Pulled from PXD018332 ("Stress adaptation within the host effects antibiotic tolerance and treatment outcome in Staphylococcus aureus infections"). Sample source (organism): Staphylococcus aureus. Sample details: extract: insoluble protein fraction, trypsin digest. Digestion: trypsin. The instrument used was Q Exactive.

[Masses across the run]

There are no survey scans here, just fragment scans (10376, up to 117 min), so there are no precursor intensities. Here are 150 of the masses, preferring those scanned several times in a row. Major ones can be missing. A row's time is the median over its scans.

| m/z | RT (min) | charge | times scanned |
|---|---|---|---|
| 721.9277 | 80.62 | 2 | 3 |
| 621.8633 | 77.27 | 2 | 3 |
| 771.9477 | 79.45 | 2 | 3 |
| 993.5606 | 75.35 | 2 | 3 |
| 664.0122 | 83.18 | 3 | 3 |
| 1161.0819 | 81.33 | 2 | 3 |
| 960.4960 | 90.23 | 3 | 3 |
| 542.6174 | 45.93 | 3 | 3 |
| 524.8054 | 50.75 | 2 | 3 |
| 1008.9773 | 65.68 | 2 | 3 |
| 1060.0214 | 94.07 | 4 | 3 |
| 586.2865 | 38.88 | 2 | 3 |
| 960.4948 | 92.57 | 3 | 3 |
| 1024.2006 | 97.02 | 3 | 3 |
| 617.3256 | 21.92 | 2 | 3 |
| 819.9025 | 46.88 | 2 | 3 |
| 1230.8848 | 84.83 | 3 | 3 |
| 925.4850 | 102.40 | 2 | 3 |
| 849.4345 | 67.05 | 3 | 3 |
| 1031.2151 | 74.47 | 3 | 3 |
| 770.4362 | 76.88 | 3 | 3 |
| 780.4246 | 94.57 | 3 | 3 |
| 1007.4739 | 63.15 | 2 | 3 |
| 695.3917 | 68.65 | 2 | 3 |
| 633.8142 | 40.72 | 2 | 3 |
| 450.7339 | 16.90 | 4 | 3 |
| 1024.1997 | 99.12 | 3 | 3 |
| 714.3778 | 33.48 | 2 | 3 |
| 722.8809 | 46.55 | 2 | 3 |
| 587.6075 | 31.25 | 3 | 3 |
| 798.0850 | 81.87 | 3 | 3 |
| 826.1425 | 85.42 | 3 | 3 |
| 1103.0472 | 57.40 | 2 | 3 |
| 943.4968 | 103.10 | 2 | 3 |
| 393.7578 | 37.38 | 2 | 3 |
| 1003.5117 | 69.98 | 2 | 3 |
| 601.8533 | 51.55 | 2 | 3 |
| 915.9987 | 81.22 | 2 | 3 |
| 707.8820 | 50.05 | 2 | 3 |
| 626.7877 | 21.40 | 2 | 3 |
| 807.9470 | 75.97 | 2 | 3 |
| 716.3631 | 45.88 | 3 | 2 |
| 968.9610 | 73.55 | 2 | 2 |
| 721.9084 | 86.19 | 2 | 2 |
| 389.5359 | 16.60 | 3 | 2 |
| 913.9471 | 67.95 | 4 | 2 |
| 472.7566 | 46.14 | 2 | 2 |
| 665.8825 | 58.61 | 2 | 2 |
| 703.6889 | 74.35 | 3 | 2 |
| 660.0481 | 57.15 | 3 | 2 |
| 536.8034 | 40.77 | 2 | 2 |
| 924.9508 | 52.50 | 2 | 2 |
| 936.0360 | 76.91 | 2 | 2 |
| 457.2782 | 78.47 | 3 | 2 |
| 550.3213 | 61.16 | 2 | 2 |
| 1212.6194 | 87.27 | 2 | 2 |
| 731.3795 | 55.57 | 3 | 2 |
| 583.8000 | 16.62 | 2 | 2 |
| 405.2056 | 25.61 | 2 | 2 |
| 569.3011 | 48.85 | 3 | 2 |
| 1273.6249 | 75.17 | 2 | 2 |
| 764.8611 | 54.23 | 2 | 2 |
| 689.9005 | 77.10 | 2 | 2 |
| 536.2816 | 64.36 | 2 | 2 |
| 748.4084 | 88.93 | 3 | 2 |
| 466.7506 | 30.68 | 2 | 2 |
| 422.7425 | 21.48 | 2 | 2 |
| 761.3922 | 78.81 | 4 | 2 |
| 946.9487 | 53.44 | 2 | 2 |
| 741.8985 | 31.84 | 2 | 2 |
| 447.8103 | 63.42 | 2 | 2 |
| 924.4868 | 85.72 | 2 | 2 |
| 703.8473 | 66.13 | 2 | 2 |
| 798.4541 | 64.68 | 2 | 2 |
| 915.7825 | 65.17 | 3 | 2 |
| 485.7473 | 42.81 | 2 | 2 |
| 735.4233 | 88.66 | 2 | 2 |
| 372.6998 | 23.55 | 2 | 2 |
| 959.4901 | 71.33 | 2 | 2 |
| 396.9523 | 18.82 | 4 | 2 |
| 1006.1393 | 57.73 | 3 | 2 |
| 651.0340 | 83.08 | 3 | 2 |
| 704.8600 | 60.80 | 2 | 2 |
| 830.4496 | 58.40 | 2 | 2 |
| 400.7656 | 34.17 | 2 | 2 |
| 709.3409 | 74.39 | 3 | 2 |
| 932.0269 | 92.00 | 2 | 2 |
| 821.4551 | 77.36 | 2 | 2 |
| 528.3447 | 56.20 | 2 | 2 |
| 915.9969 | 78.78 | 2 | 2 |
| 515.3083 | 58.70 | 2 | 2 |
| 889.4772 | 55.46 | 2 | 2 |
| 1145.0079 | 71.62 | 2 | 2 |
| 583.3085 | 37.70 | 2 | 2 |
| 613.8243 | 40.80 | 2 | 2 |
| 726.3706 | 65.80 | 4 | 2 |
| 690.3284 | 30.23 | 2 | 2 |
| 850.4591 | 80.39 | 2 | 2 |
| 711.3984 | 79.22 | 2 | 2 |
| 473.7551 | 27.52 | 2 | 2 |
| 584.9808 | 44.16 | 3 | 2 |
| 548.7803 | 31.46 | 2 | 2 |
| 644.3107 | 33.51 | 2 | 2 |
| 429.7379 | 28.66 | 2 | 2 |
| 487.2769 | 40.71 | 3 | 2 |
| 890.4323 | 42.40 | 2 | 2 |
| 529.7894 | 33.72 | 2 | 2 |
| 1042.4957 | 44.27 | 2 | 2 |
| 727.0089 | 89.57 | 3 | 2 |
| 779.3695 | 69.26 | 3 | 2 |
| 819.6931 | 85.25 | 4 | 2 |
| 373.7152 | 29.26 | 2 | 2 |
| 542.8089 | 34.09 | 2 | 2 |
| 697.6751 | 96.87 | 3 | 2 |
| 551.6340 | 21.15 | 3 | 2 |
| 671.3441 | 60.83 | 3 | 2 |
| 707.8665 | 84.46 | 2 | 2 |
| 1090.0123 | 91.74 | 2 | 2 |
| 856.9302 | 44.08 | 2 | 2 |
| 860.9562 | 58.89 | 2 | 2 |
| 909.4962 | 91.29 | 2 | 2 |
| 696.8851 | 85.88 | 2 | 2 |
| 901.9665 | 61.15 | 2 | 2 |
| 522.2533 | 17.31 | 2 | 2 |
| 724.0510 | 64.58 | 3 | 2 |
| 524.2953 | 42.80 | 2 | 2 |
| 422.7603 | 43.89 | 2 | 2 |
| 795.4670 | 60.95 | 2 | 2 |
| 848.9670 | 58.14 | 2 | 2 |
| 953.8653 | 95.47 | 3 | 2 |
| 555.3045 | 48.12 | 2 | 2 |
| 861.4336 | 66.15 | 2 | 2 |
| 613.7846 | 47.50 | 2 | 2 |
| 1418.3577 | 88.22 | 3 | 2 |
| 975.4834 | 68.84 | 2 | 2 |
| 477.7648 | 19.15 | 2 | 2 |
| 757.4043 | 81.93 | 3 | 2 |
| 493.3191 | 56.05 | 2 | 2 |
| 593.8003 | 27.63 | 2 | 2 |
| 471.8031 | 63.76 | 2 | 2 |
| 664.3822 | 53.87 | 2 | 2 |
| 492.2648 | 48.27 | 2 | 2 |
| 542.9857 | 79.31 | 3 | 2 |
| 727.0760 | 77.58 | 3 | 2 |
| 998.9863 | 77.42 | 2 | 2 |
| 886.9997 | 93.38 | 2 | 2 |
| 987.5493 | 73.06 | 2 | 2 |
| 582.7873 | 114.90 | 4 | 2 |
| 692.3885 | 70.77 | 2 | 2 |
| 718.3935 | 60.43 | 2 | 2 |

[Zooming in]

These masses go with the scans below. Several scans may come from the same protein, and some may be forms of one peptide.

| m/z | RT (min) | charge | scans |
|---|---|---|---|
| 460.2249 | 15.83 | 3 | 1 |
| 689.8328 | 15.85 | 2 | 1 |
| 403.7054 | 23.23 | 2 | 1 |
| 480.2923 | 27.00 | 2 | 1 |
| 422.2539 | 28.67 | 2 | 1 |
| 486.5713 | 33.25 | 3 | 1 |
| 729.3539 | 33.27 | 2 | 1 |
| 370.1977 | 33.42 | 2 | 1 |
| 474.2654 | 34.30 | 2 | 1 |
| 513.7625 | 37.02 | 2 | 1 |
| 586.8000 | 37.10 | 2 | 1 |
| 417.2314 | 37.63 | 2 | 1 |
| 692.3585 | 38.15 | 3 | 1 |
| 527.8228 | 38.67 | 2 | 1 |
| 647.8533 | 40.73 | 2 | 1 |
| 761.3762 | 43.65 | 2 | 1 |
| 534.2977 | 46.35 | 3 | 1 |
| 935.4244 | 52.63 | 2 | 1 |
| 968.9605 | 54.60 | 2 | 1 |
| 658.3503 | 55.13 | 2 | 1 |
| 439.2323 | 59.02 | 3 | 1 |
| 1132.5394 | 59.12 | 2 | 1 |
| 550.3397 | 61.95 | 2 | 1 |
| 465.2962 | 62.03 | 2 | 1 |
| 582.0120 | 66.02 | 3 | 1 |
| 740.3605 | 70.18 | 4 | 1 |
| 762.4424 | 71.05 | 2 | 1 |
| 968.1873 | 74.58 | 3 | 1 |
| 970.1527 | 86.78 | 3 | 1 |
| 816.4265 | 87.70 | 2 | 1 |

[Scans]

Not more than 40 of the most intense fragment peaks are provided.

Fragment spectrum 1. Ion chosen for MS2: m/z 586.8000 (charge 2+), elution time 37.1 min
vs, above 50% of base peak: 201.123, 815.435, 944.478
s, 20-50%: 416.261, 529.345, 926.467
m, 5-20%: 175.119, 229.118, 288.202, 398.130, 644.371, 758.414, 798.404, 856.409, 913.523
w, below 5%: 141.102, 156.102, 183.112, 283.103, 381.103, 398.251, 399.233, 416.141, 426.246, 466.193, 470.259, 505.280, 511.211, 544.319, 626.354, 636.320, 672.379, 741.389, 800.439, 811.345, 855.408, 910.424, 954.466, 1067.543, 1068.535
Candidate peptides:
- DIEGNDIQLR 99%
Source protein: Peptide deformylase (def, P68826)
Interpreted peaks: y1+ = 175.119, a2+ = 201.123, b2+ = 229.118, y2+ = 288.202, y3-H2O+ = 398.251, y3-NH3+ = 399.233, EGND internal = 416.141, y3+ = 416.261, DIQL internal = 470.259, b5-H2O+ = 511.211, y4+ = 529.345, y5+ = 644.371, y6-NH3+ = 741.389, y6+ = 758.414, y7-NH3+ = 798.404, y7+ = 815.435, y8-H2O+ = 926.467, y8+ = 944.478

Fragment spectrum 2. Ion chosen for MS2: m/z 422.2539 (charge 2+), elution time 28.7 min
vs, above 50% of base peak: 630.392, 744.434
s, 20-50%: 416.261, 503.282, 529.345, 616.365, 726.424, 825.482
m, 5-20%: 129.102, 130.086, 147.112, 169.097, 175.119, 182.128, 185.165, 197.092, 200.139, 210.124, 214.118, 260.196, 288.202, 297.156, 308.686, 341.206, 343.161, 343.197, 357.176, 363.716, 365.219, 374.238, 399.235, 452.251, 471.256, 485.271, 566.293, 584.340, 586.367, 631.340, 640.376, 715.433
Candidate peptides:
- VNTIQIR 99%
Source protein: 2-oxoacid:acceptor oxidoreductase subunit alpha (D7S40_02060, A0A641ABW3)
Interpreted peaks: y1+ = 175.119, b2-NH3+ = 197.092, b2+ = 214.118, y2+ = 288.202, b3-H2O+ = 297.156, TIQ internal = 343.197, y6-H2O++ = 363.716, y3-NH3+ = 399.235, y3+ = 416.261, y4+ = 529.345, y5+ = 630.392, y6-H2O+ = 726.424, y6+ = 744.434

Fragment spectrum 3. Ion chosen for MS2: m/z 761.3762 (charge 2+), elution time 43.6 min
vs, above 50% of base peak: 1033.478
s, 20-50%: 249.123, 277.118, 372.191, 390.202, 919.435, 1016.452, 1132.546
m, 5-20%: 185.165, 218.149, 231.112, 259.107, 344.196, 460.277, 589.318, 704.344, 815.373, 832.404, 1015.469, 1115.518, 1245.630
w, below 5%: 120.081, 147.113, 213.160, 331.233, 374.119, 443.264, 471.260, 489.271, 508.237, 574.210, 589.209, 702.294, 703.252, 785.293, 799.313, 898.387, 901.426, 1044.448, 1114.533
Candidate peptides:
- EFLVNSQDEEIAK 99%
Source protein: Peptide deformylase (def, P68826)
Interpreted peaks: F immonium = 120.081, y1+ = 147.113, LV-CO internal = 185.165, LV internal = 213.160, y2+ = 218.149, a2+ = 249.123, b2-H2O+ = 259.107, b2+ = 277.118, y3+ = 331.233, b3-H2O+ = 372.191, DEE internal = 374.119, b3+ = 390.202, y4+ = 460.277, b4-H2O+ = 471.260, b4+ = 489.271, y9-H2O++ = 508.237, y5+ = 589.318, y6+ = 704.344, y7-NH3+ = 815.373, y7+ = 832.404, y8-H2O+ = 901.426, y8+ = 919.435, y9-H2O+ = 1015.469, y9-NH3+ = 1016.452, y9+ = 1033.478, y10-H2O+ = 1114.533, y10-NH3+ = 1115.518, y10+ = 1132.546, y11+ = 1245.630

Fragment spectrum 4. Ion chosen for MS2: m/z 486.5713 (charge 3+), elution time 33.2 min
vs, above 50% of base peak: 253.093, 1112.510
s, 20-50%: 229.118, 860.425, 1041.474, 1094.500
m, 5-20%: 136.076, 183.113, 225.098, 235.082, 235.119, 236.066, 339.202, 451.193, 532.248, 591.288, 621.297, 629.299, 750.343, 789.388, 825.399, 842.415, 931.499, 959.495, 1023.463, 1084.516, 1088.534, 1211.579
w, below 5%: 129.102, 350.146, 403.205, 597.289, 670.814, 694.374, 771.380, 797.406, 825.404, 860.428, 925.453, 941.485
Candidate peptides:
- DHPLQPHTDAVEV 99%
Source protein: Peptide deformylase (def, P68826) (or a close relative)
Interpreted peaks: a2+ = 225.098, y2-H2O+ = 229.118, b2-H2O+ = 235.082, HP internal = 235.119, b2+ = 253.093, PLQ internal = 339.202, b3+ = 350.146, PHTD internal = 451.193, b5+ = 591.288, b11-H2O++ = 597.289, PHTDAV internal = 621.297, b12++ = 670.814, a7+ = 797.406, b7+ = 825.399, b9-H2O+ = 1023.463, b9+ = 1041.474, a10+ = 1084.516, b10-H2O+ = 1094.500, b10+ = 1112.510, b11+ = 1211.579

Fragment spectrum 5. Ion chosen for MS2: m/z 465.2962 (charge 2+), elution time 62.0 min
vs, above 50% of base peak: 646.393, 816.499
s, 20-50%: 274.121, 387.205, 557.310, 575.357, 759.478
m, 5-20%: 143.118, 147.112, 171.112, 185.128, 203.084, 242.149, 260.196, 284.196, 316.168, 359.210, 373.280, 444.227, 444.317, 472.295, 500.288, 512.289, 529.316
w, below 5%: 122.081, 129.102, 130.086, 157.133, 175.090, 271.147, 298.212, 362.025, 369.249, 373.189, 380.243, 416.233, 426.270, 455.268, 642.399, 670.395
Candidate peptides:
- LGIAMALIK 99%
Source protein: Lantibiotic ABC transporter ATP-binding protein (bsaF, A0A0D1G9B8)
Interpreted peaks: y1-H2O+ = 129.102, y1-NH3+ = 130.086, a2+ = 143.118, y1+ = 147.112, IA-CO internal = 157.133, b2+ = 171.112, AM-CO internal = 175.090, IA internal = 185.128, AM internal = 203.084, GIA internal = 242.149, y2+ = 260.196, AMA internal = 274.121, b3+ = 284.196, ALI internal = 298.212, IAM internal = 316.168, GIAM internal = 373.189, y3+ = 373.280, y7++ = 380.243, IAMA internal = 387.205, y4+ = 444.317, a6+ = 529.316, b6+ = 557.310, y5+ = 575.357, a7+ = 642.399, y6+ = 646.393, b7+ = 670.395, y7+ = 759.478, y8+ = 816.499

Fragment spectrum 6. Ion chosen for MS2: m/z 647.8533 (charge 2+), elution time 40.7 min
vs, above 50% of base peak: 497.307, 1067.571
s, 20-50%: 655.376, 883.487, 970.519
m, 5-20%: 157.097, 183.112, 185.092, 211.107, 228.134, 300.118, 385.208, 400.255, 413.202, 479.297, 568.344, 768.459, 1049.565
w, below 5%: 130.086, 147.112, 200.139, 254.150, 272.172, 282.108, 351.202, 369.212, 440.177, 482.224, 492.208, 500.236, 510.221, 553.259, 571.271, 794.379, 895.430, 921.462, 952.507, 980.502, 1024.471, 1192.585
Candidate peptides:
- LNPSDLSAPPGVK 99%
Source protein: RNA polymerase sigma factor SigA (sigA, P0A0I8)
Interpreted peaks: y1-NH3+ = 130.086, y1+ = 147.112, GV internal = 157.097, PS internal = 185.092, a2+ = 200.139, b2-NH3+ = 211.107, b2+ = 228.134, PGV internal = 254.150, PSD-H2O internal = 282.108, PSD internal = 300.118, PPGV internal = 351.202, LSAP internal = 369.212, y4+ = 400.255, PSDL internal = 413.202, y5+ = 497.307, PSDLS internal = 500.236, b5-NH3+ = 510.221, y6+ = 568.344, PSDLSA internal = 571.271, y7+ = 655.376, y8+ = 768.459, y9+ = 883.487, y10-H2O+ = 952.507, y10+ = 970.519, y11-H2O+ = 1049.565, y11+ = 1067.571

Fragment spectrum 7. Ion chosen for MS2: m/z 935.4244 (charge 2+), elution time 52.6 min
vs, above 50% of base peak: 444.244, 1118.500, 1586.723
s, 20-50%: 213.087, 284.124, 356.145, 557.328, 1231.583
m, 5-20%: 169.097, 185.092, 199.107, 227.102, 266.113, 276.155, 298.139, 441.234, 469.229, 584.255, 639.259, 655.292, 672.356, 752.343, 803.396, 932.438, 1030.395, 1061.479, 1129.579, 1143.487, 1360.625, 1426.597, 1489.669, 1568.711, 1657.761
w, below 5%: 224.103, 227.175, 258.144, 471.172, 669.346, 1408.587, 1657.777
Candidate peptides:
- DPAPEEIGEEMDLPAEK 99%
Source protein: RNA polymerase sigma factor SigA (sigA, P0A0I8)
Interpreted peaks: PA internal = 169.097, a2+ = 185.092, PE-CO internal = 199.107, b2+ = 213.087, PE internal = 227.102, y2-H2O+ = 258.144, b3-H2O+ = 266.113, y2+ = 276.155, b3+ = 284.124, APE internal = 298.139, PEE internal = 356.145, y4+ = 444.244, PEEI internal = 469.229, y5+ = 557.328, b6+ = 639.259, PEEIGE internal = 655.292, y6+ = 672.356, b7+ = 752.343, y7+ = 803.396, y8+ = 932.438, y9+ = 1061.479, y10+ = 1118.500, y11+ = 1231.583, y12+ = 1360.625, b13-H2O+ = 1408.587, b13+ = 1426.597, y13+ = 1489.669, y14-H2O+ = 1568.711, y14+ = 1586.723, y15+ = 1657.761

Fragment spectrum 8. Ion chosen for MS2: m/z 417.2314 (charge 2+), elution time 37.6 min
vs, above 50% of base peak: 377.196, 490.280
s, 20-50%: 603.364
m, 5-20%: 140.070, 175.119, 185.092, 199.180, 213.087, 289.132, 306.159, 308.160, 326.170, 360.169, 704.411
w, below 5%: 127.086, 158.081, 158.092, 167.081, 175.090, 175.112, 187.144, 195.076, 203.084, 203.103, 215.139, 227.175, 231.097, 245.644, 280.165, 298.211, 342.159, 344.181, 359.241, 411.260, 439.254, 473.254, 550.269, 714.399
Candidate peptides:
- ETLIAMR 99%
Source protein: Peptide deformylase (def, P68826)
Interpreted peaks: y1-NH3+ = 158.092, AM-CO internal = 175.090, y1+ = 175.119, TL-CO internal = 187.144, LI-CO internal = 199.180, AM internal = 203.084, a2+ = 203.103, b2-H2O+ = 213.087, TL internal = 215.139, LI internal = 227.175, b2+ = 231.097, y4++ = 245.644, y2-NH3+ = 289.132, LIA internal = 298.211, y2+ = 306.159, b3-H2O+ = 326.170, b3+ = 344.181, y3-NH3+ = 360.169, y3+ = 377.196, b4-H2O+ = 439.254, y4-NH3+ = 473.254, y4+ = 490.280, y5+ = 603.364, y6+ = 704.411

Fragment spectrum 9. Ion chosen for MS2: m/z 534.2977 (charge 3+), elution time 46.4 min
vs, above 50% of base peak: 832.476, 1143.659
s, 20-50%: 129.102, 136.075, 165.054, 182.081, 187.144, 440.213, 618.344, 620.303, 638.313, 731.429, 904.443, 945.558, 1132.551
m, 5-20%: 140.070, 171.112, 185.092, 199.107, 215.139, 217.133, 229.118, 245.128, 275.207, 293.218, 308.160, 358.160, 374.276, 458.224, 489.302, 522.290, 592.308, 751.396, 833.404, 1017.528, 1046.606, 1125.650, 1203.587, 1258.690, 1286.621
Candidate peptides:
- QTIDPTLTLEDVKK 99%
Source protein: RNA polymerase sigma factor SigA (sigA, P0A0I8)
Interpreted peaks: y1-H2O+ = 129.102, PT-CO internal = 171.112, TI-CO internal = 187.144, PT internal = 199.107, TI internal = 215.139, ID internal = 229.118, y2+ = 275.207, LED internal = 358.160, y3+ = 374.276, b4-H2O+ = 440.213, b4+ = 458.224, y4+ = 489.302, y5+ = 618.344, b6-H2O+ = 638.313, y6+ = 731.429, b7-H2O+ = 751.396, y7+ = 832.476, y8+ = 945.558, y9+ = 1046.606, y10-H2O+ = 1125.650, y10+ = 1143.659, y11+ = 1258.690

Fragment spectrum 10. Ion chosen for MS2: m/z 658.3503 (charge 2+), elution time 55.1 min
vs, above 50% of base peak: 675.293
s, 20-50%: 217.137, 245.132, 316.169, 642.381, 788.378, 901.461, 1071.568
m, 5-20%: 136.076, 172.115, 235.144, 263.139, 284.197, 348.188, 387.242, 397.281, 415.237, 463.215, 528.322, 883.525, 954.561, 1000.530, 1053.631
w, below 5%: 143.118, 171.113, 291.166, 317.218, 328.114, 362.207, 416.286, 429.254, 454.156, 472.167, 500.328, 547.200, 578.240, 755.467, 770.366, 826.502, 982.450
Candidate peptides:
- MIAVLIPDDGSGK 99%
Source protein: Peptide deformylase (def, P68826)
Interpreted peaks: AV-CO internal = 143.118, AV internal = 171.113, a2+ = 217.137, b2+ = 245.132, IAV internal = 284.197, y3+ = 291.166, b3+ = 316.169, PDD internal = 328.114, y4+ = 348.188, a4+ = 387.242, IAVL internal = 397.281, b4+ = 415.237, y5+ = 463.215, PDDGS internal = 472.167, a5+ = 500.328, b5+ = 528.322, y6+ = 578.240, y7+ = 675.293, y8-H2O+ = 770.366, y8+ = 788.378, y9+ = 901.461, y10+ = 1000.530, y11+ = 1071.568
Likely interfering peptide: VYVAGAIPEVGLK, charge 2, m/z 658.38; its peaks: b2+ = 263.139, y3+ = 317.218, b3+ = 362.207, y4+ = 416.286, y6+ = 642.381, y7+ = 755.467, y8+ = 826.502, y9+ = 883.525, y10+ = 954.561, y11+ = 1053.631

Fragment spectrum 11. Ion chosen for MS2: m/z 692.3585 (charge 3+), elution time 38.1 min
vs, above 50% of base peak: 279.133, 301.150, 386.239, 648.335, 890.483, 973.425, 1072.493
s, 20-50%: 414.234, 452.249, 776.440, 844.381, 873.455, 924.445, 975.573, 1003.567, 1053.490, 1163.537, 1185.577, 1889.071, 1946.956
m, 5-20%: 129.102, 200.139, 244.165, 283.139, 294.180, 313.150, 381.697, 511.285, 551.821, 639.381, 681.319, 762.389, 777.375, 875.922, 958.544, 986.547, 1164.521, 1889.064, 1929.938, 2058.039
Candidate peptides:
- KPVSINHNIVEYNDGTFK 99%
Source protein: Fibrinogen-binding protein (fib, P0C6P2)
Interpreted peaks: y1-H2O+ = 129.102, y2+ = 294.180, VSIN internal = 414.234, y4+ = 452.249, PVSIN internal = 511.285, b10++ = 551.821, b6+ = 639.381, y6+ = 681.319, b7+ = 776.440, y7+ = 844.381, b8-NH3+ = 873.455, y15++ = 875.922, b8+ = 890.483, y8+ = 973.425, a9+ = 975.573, b9-NH3+ = 986.547, b9+ = 1003.567, y9+ = 1072.493, y10+ = 1185.577, y17-NH3+ = 1929.938, y17+ = 1946.956

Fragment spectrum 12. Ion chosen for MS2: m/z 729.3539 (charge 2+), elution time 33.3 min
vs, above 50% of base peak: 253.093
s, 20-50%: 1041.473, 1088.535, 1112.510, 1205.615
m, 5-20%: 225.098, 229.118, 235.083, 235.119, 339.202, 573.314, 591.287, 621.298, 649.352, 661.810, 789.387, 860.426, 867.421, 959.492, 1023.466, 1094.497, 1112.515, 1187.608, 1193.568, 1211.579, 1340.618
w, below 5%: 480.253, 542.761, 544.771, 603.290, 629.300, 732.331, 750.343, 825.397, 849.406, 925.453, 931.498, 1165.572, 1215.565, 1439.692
The same neutral mass as scan 4, at another charge and at about the same time. Recurring here: that scan's b2+, b5+, b7+, b9+, b10+ and b11+.
Candidate peptides:
- DHPLQPHTDAVEV 99%
Source protein: Peptide deformylase (def, P68826) (or a close relative)
Interpreted peaks: a2+ = 225.098, y2-H2O+ = 229.118, b2-H2O+ = 235.083, HP internal = 235.119, b2+ = 253.093, PLQ internal = 339.202, PLQPH internal = 573.314, b5+ = 591.287, PHTDAV internal = 621.298, b12-H2O++ = 661.810, b7+ = 825.397, y8-H2O+ = 849.406, y8+ = 867.421, b9-H2O+ = 1023.466, b9+ = 1041.473, b10-H2O+ = 1094.497, b10+ = 1112.510, y11-H2O+ = 1187.608, b11-H2O+ = 1193.568, y11+ = 1205.615, b11+ = 1211.579, b12+ = 1340.618

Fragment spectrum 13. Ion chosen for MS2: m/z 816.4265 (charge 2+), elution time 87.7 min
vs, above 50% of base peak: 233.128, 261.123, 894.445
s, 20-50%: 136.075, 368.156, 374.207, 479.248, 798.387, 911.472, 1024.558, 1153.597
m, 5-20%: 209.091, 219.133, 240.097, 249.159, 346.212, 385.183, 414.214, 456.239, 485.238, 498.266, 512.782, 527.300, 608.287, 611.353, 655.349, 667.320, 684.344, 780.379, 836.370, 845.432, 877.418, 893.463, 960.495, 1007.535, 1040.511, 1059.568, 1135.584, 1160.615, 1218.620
Candidate peptides:
- QQQIWNLIEPYIS 99%
Source protein: Probable GTP-binding protein EngB (engB, P64070)
Interpreted peaks: Y immonium = 136.075, y2+ = 219.133, PY-CO internal = 233.128, b2-NH3+ = 240.097, PY internal = 261.123, b3-NH3+ = 368.156, PYI internal = 374.207, b3+ = 385.183, IWN internal = 414.214, y4+ = 479.248, b4+ = 498.266, IWNL internal = 527.300, y5+ = 608.287, b5-NH3+ = 667.320, b5+ = 684.344, b6-H2O+ = 780.379, b6+ = 798.387, b7-H2O+ = 893.463, b7-NH3+ = 894.445, b7+ = 911.472, b8-NH3+ = 1007.535, b8+ = 1024.558, b9-H2O+ = 1135.584, b9+ = 1153.597

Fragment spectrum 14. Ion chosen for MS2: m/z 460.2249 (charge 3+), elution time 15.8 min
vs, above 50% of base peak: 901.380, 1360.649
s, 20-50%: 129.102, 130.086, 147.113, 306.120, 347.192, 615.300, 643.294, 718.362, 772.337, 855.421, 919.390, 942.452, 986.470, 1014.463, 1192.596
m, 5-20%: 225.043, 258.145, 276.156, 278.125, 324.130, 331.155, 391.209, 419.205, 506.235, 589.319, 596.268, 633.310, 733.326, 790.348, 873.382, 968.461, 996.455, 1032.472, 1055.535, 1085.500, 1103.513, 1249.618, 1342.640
Candidate peptides:
- EGHLSHEEIAEK 99%
Source protein: RNA polymerase sigma factor SigA (sigA, P0A0I8)
Interpreted peaks: y1-H2O+ = 129.102, y1-NH3+ = 130.086, y1+ = 147.113, y2-H2O+ = 258.145, y2+ = 276.156, b3-H2O+ = 306.120, b3+ = 324.130, b6++ = 331.155, y3+ = 347.192, b4-H2O+ = 419.205, b5-H2O+ = 506.235, y5+ = 589.319, b6-H2O+ = 643.294, y6+ = 718.362, b7-H2O+ = 772.337, b7+ = 790.348, y7+ = 855.421, b8-H2O+ = 901.380, b8+ = 919.390, y8+ = 942.452, b9-H2O+ = 1014.463, b9+ = 1032.472, y9+ = 1055.535, b10-H2O+ = 1085.500, b10+ = 1103.513, y10+ = 1192.596, y11+ = 1249.618

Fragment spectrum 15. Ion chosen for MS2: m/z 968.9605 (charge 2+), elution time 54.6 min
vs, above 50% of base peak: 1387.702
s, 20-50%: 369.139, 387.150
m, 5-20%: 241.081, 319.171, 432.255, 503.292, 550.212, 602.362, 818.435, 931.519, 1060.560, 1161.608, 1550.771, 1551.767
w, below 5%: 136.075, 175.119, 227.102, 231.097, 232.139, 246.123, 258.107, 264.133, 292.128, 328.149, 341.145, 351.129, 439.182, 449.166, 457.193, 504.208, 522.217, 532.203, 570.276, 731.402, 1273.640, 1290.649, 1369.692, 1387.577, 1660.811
Candidate peptides:
- EEQYPETELSEVALSGR 99%
Source protein: Probable GTP-binding protein EngB (engB, P64070)
Interpreted peaks: Y immonium = 136.075, y1+ = 175.119, PE internal = 227.102, a2+ = 231.097, y2+ = 232.139, b2-H2O+ = 241.081, EQ internal = 258.107, QY-CO internal = 264.133, QY internal = 292.128, y3+ = 319.171, PET internal = 328.149, b3-H2O+ = 369.139, b3+ = 387.150, y4+ = 432.255, PETE internal = 457.193, y5+ = 503.292, a4+ = 522.217, b4-H2O+ = 532.203, b4+ = 550.212, PETEL internal = 570.276, y6+ = 602.362, y7+ = 731.402, y8+ = 818.435, y9+ = 931.519, y10+ = 1060.560, y11+ = 1161.608, y12+ = 1290.649, y13-H2O+ = 1369.692, y13+ = 1387.702, y14+ = 1550.771, y14+ isotope = 1551.767, y15-H2O+ = 1660.811

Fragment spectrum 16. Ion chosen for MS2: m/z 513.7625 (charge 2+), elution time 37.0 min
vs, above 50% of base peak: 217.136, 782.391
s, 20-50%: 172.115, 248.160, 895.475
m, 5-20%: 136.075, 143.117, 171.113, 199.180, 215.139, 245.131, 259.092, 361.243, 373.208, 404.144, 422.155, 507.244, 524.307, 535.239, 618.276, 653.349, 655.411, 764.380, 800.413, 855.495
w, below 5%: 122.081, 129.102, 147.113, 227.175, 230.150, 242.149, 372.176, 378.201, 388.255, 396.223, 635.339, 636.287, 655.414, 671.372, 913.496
Candidate peptides:
- MIEEYITK 99%
Source protein: Probable GTP-binding protein EngB (engB, P64070)
Interpreted peaks: y1-H2O+ = 129.102, Y immonium = 136.075, y1+ = 147.113, IT internal = 215.139, a2+ = 217.136, y2-H2O+ = 230.150, b2+ = 245.131, y2+ = 248.160, EE internal = 259.092, y3+ = 361.243, IEE internal = 372.176, YIT internal = 378.201, EEY-H2O internal = 404.144, EEY internal = 422.155, EYIT internal = 507.244, y4+ = 524.307, IEEY internal = 535.239, y5-H2O+ = 635.339, y5+ = 653.349, y6-H2O+ = 764.380, y6+ = 782.391, y7+ = 895.475
Likely interfering peptide: ILEAINPEK, charge 2, m/z 513.80; its peaks: b2+ = 227.175, y3+ = 373.208, y6+ = 671.372, y7+ = 800.413, y8+ = 913.496

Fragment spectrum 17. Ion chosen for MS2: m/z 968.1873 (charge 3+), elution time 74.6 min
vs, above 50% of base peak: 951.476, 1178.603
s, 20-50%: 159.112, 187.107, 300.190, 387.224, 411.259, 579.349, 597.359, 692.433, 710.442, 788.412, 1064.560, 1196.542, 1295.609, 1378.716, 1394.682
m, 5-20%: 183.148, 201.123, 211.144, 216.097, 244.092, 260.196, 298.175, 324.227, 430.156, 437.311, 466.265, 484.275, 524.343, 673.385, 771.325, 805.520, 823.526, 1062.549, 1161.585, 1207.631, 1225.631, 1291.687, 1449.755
Candidate peptides:
- SVISPIIITNTDQAASINIYDENAVIK 99%
Source protein: PTS system glucose-specific EIIA component (crr, Q93P61)
Interpreted peaks: a2+ = 159.112, PI-CO internal = 183.148, b2+ = 187.107, IS internal = 201.123, PI internal = 211.144, TN internal = 216.097, DQ internal = 244.092, y2+ = 260.196, ISP internal = 298.175, b3+ = 300.190, PII internal = 324.227, b4+ = 387.224, ISPI internal = 411.259, DENA internal = 430.156, PIII internal = 437.311, b5-H2O+ = 466.265, b5+ = 484.275, b6-H2O+ = 579.349, b6+ = 597.359, y6+ = 673.385, b7-H2O+ = 692.433, b7+ = 710.442, y7+ = 788.412, b8-H2O+ = 805.520, b8+ = 823.526, y8+ = 951.476, y9+ = 1064.560, y10-NH3+ = 1161.585, y10+ = 1178.603, y11+ = 1291.687, y12+ = 1378.716, y13+ = 1449.755

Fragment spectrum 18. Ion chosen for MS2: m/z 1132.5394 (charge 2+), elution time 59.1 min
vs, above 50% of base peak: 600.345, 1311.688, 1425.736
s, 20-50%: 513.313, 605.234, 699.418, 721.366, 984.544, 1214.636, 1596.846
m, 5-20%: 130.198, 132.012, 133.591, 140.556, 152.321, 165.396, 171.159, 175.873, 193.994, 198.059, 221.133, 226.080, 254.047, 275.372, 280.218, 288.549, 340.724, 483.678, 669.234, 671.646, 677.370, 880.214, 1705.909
Candidate peptides:
- M[+15.9949]MGEGFGINPTEGEVVSPIAGR 50%
- MM[+15.9949]GEGFGINPTEGEVVSPIAGR 40%
Same sequence; the site is what is uncertain.
Source protein: PTS system glucose-specific EIIA component (crr, Q93P61)
Interpreted peaks (best match): y5+ = 513.313, y6+ = 600.345, b6-CH4SO+ = 605.234, b6+ = 669.234, y7+ = 699.418, y10+ = 984.544, y12+ = 1214.636, y13+ = 1311.688, y14+ = 1425.736

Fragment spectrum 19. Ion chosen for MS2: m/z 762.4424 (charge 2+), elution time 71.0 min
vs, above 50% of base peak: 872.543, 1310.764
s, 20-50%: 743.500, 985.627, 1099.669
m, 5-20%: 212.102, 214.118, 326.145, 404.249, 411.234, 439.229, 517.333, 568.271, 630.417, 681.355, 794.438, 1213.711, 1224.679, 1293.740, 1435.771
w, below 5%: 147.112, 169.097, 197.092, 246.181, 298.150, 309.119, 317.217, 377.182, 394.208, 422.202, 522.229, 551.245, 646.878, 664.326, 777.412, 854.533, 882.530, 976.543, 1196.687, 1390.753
Candidate peptides:
- VNPNNIELIISAVK 99%
Source protein: Probable GTP-binding protein EngB (engB, P64070)
Interpreted peaks: y1+ = 147.112, b2-NH3+ = 197.092, NP internal = 212.102, b2+ = 214.118, y2+ = 246.181, y3+ = 317.217, NPN internal = 326.145, y4+ = 404.249, PNNI internal = 439.229, y5+ = 517.333, b5-NH3+ = 522.229, PNNIE internal = 568.271, y6+ = 630.417, y12-H2O++ = 646.878, PNNIEL internal = 681.355, y7+ = 743.500, y8-H2O+ = 854.533, y8+ = 872.543, y9+ = 985.627, y10+ = 1099.669, y11-NH3+ = 1196.687, y11+ = 1213.711, y12-NH3+ = 1293.740, y12+ = 1310.764

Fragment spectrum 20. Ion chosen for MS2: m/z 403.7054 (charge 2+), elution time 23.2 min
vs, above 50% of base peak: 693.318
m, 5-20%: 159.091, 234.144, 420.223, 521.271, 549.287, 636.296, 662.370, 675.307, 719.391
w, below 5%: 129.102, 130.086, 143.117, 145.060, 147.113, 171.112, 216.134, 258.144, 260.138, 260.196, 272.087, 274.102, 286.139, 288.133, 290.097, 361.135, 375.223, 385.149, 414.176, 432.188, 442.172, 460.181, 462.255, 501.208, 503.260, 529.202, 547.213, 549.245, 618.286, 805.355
Candidate peptides:
- TQMADIK 35%
Source protein: CCA-adding enzyme (cca, Q99U32), if the peptide is right
Interpreted peaks: y1-H2O+ = 129.102, y1-NH3+ = 130.086, y1+ = 147.113, y2+ = 260.196, y3+ = 375.223, b4-H2O+ = 414.176, b4+ = 432.188, b5-H2O+ = 529.202, b5+ = 547.213
Likely interfering peptide: SGLSSDLK, charge 2, m/z 403.72; its peaks: b2+ = 145.060, b3+ = 258.144, y4+ = 462.255, y5+ = 549.287, y6+ = 662.370, y7+ = 719.391

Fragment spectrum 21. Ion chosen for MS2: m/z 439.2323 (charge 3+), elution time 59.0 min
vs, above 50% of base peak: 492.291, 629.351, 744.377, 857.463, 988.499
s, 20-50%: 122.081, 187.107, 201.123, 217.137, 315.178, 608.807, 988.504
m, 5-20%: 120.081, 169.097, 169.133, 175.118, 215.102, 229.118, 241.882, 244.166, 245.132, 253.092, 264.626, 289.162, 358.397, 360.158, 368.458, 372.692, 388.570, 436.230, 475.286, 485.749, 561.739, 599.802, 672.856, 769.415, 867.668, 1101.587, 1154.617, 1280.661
Candidate peptides:
- VDIMLDHGLFR 99%
Source protein: tRNA dimethylallyltransferase (miaA, P65354)
Interpreted peaks: F immonium = 120.081, y1+ = 175.118, a2+ = 187.107, DI-CO internal = 201.123, b2+ = 215.102, IM-CO internal = 217.137, DI internal = 229.118, IM internal = 245.132, DH internal = 253.092, y5++ = 315.178, DIM internal = 360.158, y6++ = 372.692, y8-H2O++ = 485.749, y4+ = 492.291, y10-H2O++ = 599.802, y10++ = 608.807, y5+ = 629.351, y6+ = 744.377, y7+ = 857.463, y8+ = 988.504, y9+ = 1101.587

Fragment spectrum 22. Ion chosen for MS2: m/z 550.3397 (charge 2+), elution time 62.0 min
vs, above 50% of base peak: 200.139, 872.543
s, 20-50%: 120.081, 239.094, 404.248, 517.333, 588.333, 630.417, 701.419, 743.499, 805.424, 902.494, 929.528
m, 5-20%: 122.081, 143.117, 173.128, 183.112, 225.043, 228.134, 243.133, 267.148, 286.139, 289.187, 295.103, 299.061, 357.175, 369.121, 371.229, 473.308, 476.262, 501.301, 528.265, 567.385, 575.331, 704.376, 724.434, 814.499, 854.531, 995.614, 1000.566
Compared with scan 19, this peptide measures about 424.21 Da lighter. The peaks in common include that scan's y4+, y5+, y6+, y7+ and y8+.
Candidate peptides:
- NIELIISAVK 99%
Source protein: Probable GTP-binding protein EngB (engB, P64070)
Interpreted peaks: a2+ = 200.139, b2+ = 228.134, b3+ = 357.175, ISAV internal = 371.229, y4+ = 404.248, y5+ = 517.333, y6+ = 630.417, y7+ = 743.499, y8-H2O+ = 854.531, y8+ = 872.543

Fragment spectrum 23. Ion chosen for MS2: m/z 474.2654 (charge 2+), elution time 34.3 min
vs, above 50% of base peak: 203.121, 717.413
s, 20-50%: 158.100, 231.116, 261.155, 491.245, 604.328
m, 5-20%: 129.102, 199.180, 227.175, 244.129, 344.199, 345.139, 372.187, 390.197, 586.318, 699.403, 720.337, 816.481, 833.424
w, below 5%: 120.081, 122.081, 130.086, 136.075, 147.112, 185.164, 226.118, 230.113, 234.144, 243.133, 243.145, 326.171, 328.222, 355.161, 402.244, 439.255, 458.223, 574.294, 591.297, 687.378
Candidate peptides:
- MVILTENK 99%
Source protein: Chemotaxis inhibitory protein (chp, Q99SU8)
Interpreted peaks: y1-H2O+ = 129.102, y1-NH3+ = 130.086, y1+ = 147.112, IL-CO internal = 199.180, a2+ = 203.121, IL internal = 227.175, b2+ = 231.116, y2-H2O+ = 243.145, y2-NH3+ = 244.129, y2+ = 261.155, ILT internal = 328.222, b3+ = 344.199, TEN internal = 345.139, y3-H2O+ = 372.187, y3+ = 390.197, LTEN internal = 458.223, y4+ = 491.245, y5-H2O+ = 586.318, y5+ = 604.328, b6+ = 687.378, y6-H2O+ = 699.403, y6+ = 717.413, y7+ = 816.481

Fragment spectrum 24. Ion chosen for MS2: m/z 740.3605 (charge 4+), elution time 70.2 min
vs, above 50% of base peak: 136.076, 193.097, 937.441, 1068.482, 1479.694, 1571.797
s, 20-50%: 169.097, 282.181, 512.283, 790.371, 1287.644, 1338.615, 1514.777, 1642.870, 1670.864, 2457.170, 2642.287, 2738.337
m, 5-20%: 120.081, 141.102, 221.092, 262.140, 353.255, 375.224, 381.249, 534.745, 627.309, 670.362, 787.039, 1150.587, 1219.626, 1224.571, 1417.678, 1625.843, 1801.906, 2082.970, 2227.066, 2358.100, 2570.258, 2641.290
Candidate peptides:
- GYPAIVFQHEIDHLNGVMFYDHIDK 99%
Source protein: Peptide deformylase (def, P68826)
Interpreted peaks: F immonium = 120.081, Y immonium = 136.076, PA-CO internal = 141.102, PA internal = 169.097, a2+ = 193.097, b2+ = 221.092, y2+ = 262.140, PAI internal = 282.181, y3+ = 375.224, PAIV internal = 381.249, y4+ = 512.283, y8++ = 534.745, y5+ = 627.309, y6+ = 790.371, y7+ = 937.441, y8+ = 1068.482, y10+ = 1224.571, y11+ = 1338.615, y17+ = 2082.970, y19+ = 2358.100, y20+ = 2457.170, y21+ = 2570.258, y22+ = 2641.290, y23+ = 2738.337

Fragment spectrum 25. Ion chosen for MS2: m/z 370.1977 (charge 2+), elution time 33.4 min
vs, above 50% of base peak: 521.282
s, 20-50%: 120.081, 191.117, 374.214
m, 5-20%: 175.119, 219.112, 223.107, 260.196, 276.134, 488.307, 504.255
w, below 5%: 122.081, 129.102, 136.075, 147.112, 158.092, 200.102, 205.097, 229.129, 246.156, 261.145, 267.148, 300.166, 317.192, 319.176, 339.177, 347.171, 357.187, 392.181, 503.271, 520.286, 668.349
Candidate peptides:
- AFFGAAR 99%
Source protein: Transcription termination factor Rho (rho, Q9AGF7)
Interpreted peaks: F immonium = 120.081, y1-NH3+ = 158.092, y1+ = 175.119, a2+ = 191.117, GAA internal = 200.102, FG internal = 205.097, b2+ = 219.112, y2-NH3+ = 229.129, y2+ = 246.156, y5++ = 261.145, FGA internal = 276.134, y3-NH3+ = 300.166, y3+ = 317.192, FGAA internal = 347.171, y4-NH3+ = 357.187, y4+ = 374.214, y5-NH3+ = 504.255, y5+ = 521.282, y6+ = 668.349

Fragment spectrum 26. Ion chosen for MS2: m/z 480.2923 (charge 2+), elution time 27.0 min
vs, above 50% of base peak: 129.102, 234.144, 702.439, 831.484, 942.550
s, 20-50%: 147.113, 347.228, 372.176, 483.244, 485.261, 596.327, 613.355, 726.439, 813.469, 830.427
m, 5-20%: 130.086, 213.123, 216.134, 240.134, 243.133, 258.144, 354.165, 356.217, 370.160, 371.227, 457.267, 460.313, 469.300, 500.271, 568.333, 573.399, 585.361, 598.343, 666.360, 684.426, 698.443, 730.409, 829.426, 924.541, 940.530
Candidate peptides:
- KEELLISK 99%
Source protein: Transcription termination factor Rho (rho, Q9AGF7)
Interpreted peaks: y1-H2O+ = 129.102, y1-NH3+ = 130.086, y1+ = 147.113, y2-H2O+ = 216.134, y2+ = 234.144, b2-H2O+ = 240.134, EL internal = 243.133, b2+ = 258.144, y3+ = 347.228, EEL-H2O internal = 354.165, ELL internal = 356.217, b3-NH3+ = 370.160, EEL internal = 372.176, y4+ = 460.313, ELLI internal = 469.300, b4-NH3+ = 483.244, EELL internal = 485.261, b4+ = 500.271, y5+ = 573.399, a5+ = 585.361, b5-NH3+ = 596.327, b5+ = 613.355, y6-H2O+ = 684.426, a6+ = 698.443, y6+ = 702.439, b6+ = 726.439, b7+ = 813.469, y7+ = 831.484

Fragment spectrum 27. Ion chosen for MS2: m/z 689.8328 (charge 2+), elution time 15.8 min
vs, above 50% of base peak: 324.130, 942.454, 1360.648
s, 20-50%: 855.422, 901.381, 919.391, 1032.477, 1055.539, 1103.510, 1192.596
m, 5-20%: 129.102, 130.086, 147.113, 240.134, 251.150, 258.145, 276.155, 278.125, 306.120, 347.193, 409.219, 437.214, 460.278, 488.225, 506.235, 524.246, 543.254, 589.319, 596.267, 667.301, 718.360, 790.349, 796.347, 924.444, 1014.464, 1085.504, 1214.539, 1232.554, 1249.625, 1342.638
The same neutral mass as scan 14, at another charge and at about the same time. Recurring here: that scan's y3+, y5+, y6+, y7+, y8+, y9+, y10+ and y11+.
Candidate peptides:
- EGHLSHEEIAEK 99%
Source protein: RNA polymerase sigma factor SigA (sigA, P0A0I8)
Interpreted peaks: y1-H2O+ = 129.102, y1-NH3+ = 130.086, y1+ = 147.113, HL internal = 251.150, y2-H2O+ = 258.145, y2+ = 276.155, b3-H2O+ = 306.120, b3+ = 324.130, y3+ = 347.193, a4+ = 409.219, b4+ = 437.214, y4+ = 460.278, b5-H2O+ = 506.235, b5+ = 524.246, b10-H2O++ = 543.254, y5+ = 589.319, y6+ = 718.360, b7+ = 790.349, y7+ = 855.422, b8-H2O+ = 901.381, b8+ = 919.391, y8-H2O+ = 924.444, y8+ = 942.454, b9-H2O+ = 1014.464, b9+ = 1032.477, y9+ = 1055.539, b10-H2O+ = 1085.504, b10+ = 1103.510, y10+ = 1192.596, b11-H2O+ = 1214.539, b11+ = 1232.554, y11+ = 1249.625

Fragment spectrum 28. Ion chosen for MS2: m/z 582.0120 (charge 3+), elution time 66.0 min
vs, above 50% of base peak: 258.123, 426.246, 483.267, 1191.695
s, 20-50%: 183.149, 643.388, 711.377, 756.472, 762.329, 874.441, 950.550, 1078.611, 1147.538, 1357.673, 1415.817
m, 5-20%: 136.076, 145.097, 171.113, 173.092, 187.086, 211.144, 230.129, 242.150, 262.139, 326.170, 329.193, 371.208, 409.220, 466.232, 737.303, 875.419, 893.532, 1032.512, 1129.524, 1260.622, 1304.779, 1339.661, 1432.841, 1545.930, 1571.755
Candidate peptides:
- TPLQIIQGHLNLIQR 99%
Source protein: Signal transduction histidine-protein kinase ArlS (arlS, Q7A2R7)
Interpreted peaks: a2+ = 171.113, y5+ = 643.388, y6+ = 756.472, y7+ = 893.532, y8+ = 950.550, y9+ = 1078.611, y10+ = 1191.695, y11+ = 1304.779, y12-NH3+ = 1415.817, y12+ = 1432.841, y13+ = 1545.930

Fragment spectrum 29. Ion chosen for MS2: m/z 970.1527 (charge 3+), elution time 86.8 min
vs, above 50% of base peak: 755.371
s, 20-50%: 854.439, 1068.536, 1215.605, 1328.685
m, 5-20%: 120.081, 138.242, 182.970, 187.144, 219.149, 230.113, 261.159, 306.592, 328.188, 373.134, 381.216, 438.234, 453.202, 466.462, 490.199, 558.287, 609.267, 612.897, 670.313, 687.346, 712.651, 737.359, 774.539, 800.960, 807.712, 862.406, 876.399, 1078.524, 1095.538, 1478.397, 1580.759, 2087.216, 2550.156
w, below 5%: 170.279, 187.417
Candidate peptides:
- TQTLNFYNIDEQLIFVDVPGYGYAK 90%
Source protein: Probable GTP-binding protein EngB (engB, P64070)
Interpreted peaks: F immonium = 120.081, b2+ = 230.113, IF internal = 261.159, DEQ internal = 373.134, y3+ = 381.216, y4+ = 438.234, b5+ = 558.287, PGYGYA internal = 609.267, b6-H2O+ = 687.346, y7+ = 755.371, y8+ = 854.439, y10+ = 1068.536, b9-NH3+ = 1078.524, b9+ = 1095.538, y11+ = 1215.605, y12+ = 1328.685, b13+ = 1580.759

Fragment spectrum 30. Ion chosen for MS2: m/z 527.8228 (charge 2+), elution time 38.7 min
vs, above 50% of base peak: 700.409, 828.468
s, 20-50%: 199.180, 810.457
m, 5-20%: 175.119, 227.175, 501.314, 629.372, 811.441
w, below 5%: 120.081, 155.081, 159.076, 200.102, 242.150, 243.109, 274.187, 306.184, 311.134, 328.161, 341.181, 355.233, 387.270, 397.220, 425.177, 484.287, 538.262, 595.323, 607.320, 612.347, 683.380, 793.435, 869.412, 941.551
Candidate peptides:
- LIQAQNLVR 85%
- LIQAQNIVR 10%
Leucine and isoleucine cannot be told apart here.
Source protein: Fibrinogen-binding protein (fib, P0C6P2)
Interpreted peaks (best match): y1+ = 175.119, a2+ = 199.180, QA internal = 200.102, b2+ = 227.175, IQ internal = 242.150, QN internal = 243.109, y2+ = 274.187, QAQ internal = 328.161, b3+ = 355.233, y3+ = 387.270, y4-NH3+ = 484.287, y4+ = 501.314, y5-NH3+ = 612.347, y5+ = 629.372, y6-NH3+ = 683.380, y6+ = 700.409, y7-NH3+ = 811.441, y7+ = 828.468, y8+ = 941.551

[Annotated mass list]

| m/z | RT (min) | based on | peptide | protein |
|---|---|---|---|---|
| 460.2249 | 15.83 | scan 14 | EGHLSHEEIAEK | sigA |
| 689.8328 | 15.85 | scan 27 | EGHLSHEEIAEK | sigA |
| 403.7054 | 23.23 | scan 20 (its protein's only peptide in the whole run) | TQMADIK (only a guess) | cca, if the peptide is right (rests on one peptide) |
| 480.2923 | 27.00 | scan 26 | KEELLISK | rho |
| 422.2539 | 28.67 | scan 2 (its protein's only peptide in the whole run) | VNTIQIR | 2-oxoacid:acceptor oxidoreductase subunit alpha (A0A641ABW3) (rests on one peptide) |
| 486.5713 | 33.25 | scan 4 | DHPLQPHTDAVEV | def (or a close relative) |
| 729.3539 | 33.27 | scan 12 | DHPLQPHTDAVEV | def (or a close relative) |
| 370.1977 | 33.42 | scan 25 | AFFGAAR | rho |
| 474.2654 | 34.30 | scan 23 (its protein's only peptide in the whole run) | MVILTENK | chp (rests on one peptide) |
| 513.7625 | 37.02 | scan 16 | MIEEYITK | engB |
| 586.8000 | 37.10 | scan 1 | DIEGNDIQLR | def |
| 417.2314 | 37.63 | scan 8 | ETLIAMR | def |
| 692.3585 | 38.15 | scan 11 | KPVSINHNIVEYNDGTFK | fib |
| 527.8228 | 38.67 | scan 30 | LIQAQNLVR | fib |
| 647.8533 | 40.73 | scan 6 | LNPSDLSAPPGVK | sigA |
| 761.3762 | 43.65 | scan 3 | EFLVNSQDEEIAK | def |
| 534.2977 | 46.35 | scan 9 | QTIDPTLTLEDVKK | sigA |
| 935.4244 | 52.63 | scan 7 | DPAPEEIGEEMDLPAEK | sigA |
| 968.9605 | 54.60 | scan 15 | EEQYPETELSEVALSGR | engB |
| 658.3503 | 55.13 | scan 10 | MIAVLIPDDGSGK | def |
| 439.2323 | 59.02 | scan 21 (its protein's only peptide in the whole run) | VDIMLDHGLFR | miaA (rests on one peptide) |
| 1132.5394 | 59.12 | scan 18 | M[+15.9949]MGEGFGINPTEGEVVSPIAGR (site uncertain) | crr |
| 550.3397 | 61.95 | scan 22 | NIELIISAVK | engB |
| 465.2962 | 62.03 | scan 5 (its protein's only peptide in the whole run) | LGIAMALIK | bsaF (rests on one peptide) |
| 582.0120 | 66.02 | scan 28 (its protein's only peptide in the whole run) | TPLQIIQGHLNLIQR | arlS (rests on one peptide) |
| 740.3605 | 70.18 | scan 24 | GYPAIVFQHEIDHLNGVMFYDHIDK | def |
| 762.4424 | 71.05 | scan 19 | VNPNNIELIISAVK | engB |
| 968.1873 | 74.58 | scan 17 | SVISPIIITNTDQAASINIYDENAVIK | crr |
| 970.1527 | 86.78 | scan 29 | TQTLNFYNIDEQLIFVDVPGYGYAK | engB |
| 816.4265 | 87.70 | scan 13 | QQQIWNLIEPYIS | engB |

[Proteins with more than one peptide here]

- Scans 1, 3, 4, 8, 10, 12 and 24: 6 peptides of Peptide deformylase (def, P68826). These scans cover residues 32-51, 72-84, 134-143 and 146-183 of its 183 residues. 1 of the peptides could also come from a close relative.
- Scans 6, 7, 9, 14 and 27: 4 peptides of RNA polymerase sigma factor SigA (sigA, P0A0I8). These scans cover residues 11-24, 33-44, 82-94 and 233-249 of its 368 residues.
- Scans 11 and 30: 2 peptides of Fibrinogen-binding protein (fib, P0C6P2). These scans cover residues 39-56 and 111-119 of its 165 residues.
- Scans 13, 15, 16, 19, 22 and 29: 6 peptides of Probable GTP-binding protein EngB (engB, P64070). These scans cover residues 3-33, 61-85, 97-104 and 184-196 of its 196 residues.
- Scans 17 and 18: 2 peptides of PTS system glucose-specific EIIA component (crr, Q93P61). These scans cover residues 41-62 and 129-155 of its 166 residues.
- Scans 25 and 26: 2 peptides of Transcription termination factor Rho (rho, Q9AGF7). These scans cover residues 313-319 and 381-388 of its 443 residues.